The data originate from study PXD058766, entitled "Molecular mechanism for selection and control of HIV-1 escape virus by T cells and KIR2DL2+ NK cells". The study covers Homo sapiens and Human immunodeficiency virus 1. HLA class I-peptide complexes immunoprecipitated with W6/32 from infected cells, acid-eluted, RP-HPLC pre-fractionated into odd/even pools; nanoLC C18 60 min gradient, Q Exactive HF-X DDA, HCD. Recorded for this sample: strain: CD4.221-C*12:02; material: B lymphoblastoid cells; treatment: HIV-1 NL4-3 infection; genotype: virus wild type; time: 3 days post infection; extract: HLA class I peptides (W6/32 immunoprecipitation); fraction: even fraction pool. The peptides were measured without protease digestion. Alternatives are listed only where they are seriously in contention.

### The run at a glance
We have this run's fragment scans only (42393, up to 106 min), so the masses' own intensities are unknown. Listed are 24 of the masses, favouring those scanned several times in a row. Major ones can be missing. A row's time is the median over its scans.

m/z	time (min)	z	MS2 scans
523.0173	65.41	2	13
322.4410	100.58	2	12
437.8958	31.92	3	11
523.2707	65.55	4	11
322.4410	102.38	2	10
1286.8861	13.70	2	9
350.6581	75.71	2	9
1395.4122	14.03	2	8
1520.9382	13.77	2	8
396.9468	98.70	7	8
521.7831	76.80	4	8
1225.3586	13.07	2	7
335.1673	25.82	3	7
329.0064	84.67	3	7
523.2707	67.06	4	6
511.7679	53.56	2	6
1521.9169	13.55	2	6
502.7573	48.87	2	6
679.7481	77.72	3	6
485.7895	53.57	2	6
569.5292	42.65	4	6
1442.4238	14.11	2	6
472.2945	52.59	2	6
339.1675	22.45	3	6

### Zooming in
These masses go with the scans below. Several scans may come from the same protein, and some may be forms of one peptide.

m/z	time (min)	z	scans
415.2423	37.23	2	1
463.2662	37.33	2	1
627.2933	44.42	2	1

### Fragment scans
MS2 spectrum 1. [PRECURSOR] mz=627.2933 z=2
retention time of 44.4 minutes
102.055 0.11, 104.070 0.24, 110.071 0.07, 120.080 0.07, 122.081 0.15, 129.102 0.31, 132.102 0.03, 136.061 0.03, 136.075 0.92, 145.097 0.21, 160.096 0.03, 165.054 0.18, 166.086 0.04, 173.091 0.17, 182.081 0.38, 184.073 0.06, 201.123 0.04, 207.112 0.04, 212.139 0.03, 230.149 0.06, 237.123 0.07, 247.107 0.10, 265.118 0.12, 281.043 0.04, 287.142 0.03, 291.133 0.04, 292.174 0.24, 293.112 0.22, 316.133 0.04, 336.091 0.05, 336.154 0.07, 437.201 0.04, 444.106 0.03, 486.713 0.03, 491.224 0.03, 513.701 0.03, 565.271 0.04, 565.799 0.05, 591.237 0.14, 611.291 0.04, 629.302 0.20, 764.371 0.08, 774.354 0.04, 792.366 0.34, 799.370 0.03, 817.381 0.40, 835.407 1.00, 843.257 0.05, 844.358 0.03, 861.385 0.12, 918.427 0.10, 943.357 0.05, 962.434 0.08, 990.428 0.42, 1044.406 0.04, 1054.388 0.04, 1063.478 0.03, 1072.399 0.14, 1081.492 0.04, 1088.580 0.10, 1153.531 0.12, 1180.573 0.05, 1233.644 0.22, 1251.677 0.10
Ion assignments: y1 +F 166.09, y4 +HTS 491.22, y7 +PQT 817.38, y8 +T 918.43, y9 +Y 1081.49, b2 +TA 173.09, b3 +Y 336.15, b4 +T 437.20, y7-H2O 799.37, y9-H2O 1063.48, a2 145.10, int. PQTHT 565.27, imm H 110.07, imm F 120.08, imm Y 136.08
Top candidate: TAYTPQTHTSF
Match confidence: confident

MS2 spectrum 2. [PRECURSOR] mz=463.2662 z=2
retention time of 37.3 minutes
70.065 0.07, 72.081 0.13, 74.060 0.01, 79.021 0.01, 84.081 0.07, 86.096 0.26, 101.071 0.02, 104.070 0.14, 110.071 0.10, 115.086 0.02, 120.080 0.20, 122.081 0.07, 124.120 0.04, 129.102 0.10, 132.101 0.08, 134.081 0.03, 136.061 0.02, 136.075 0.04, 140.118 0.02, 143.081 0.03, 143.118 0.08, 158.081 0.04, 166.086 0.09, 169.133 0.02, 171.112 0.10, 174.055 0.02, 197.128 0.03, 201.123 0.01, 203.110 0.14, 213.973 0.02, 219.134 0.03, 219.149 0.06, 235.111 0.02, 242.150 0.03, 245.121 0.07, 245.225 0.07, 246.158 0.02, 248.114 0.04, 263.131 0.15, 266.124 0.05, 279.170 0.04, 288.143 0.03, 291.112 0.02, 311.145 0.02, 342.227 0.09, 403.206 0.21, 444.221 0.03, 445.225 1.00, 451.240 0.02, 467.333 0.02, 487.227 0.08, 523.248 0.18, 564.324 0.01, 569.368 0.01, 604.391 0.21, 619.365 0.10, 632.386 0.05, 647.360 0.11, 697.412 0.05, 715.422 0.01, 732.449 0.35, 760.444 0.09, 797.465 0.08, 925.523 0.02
Ion assignments: y1 +F 166.09, y2 +I 279.17, y7 797.47, b3 +GAH 266.12, b5 +GK 451.24, b7 +PV 647.36, b8 +I 760.44, b3-H2O 248.11, a2 101.07, a7 619.37, a8 732.45, precursor 925.52, imm P 70.07, imm V 72.08, imm K-NH3 84.08, imm L/I 86.10, imm H 110.07, imm F 120.08
Top candidate: GAHGKPVIF
Match confidence: confident

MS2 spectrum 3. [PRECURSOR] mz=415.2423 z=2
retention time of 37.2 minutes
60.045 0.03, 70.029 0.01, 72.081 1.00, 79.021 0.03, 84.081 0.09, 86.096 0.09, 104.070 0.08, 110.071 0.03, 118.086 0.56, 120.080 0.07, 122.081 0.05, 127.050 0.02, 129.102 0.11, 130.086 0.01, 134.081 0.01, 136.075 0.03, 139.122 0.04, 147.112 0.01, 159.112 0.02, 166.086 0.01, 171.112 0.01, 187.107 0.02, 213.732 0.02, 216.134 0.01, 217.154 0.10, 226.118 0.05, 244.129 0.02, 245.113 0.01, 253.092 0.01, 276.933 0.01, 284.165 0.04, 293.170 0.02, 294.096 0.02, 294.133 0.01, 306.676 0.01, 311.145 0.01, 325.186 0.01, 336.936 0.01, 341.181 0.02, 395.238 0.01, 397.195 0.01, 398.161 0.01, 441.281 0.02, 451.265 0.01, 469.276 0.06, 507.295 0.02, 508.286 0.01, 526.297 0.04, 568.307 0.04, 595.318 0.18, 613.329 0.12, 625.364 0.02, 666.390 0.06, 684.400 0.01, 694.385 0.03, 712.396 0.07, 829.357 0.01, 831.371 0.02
Ion assignments: y1 +V 118.09, y2 +V 217.15, b2 +KS 216.13, b5 +GPV 469.28, b6 +G 526.30, b7 +S 613.33, b8 +V 712.40, b5-H2O 451.27, b6-H2O 508.29, b7-H2O 595.32, b8-H2O 694.39, a5 441.28, a8 684.40, int. SV-CO 159.11, int. SV 187.11, int. VGS-H2O 226.12, int. VGS 244.13, int. SGPV 341.18, imm S 60.05, imm V 72.08, imm K-NH3 84.08
Top candidate: KSGPVGSVV
Match confidence: confident

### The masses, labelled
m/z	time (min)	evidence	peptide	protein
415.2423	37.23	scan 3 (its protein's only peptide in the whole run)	KSGPVGSVV	ERBIN (rests on one peptide)
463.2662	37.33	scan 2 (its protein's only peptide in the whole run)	GAHGKPVIF	MCEE (rests on one peptide)
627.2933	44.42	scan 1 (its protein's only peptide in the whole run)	TAYTPQTHTSF	MED13 (rests on one peptide)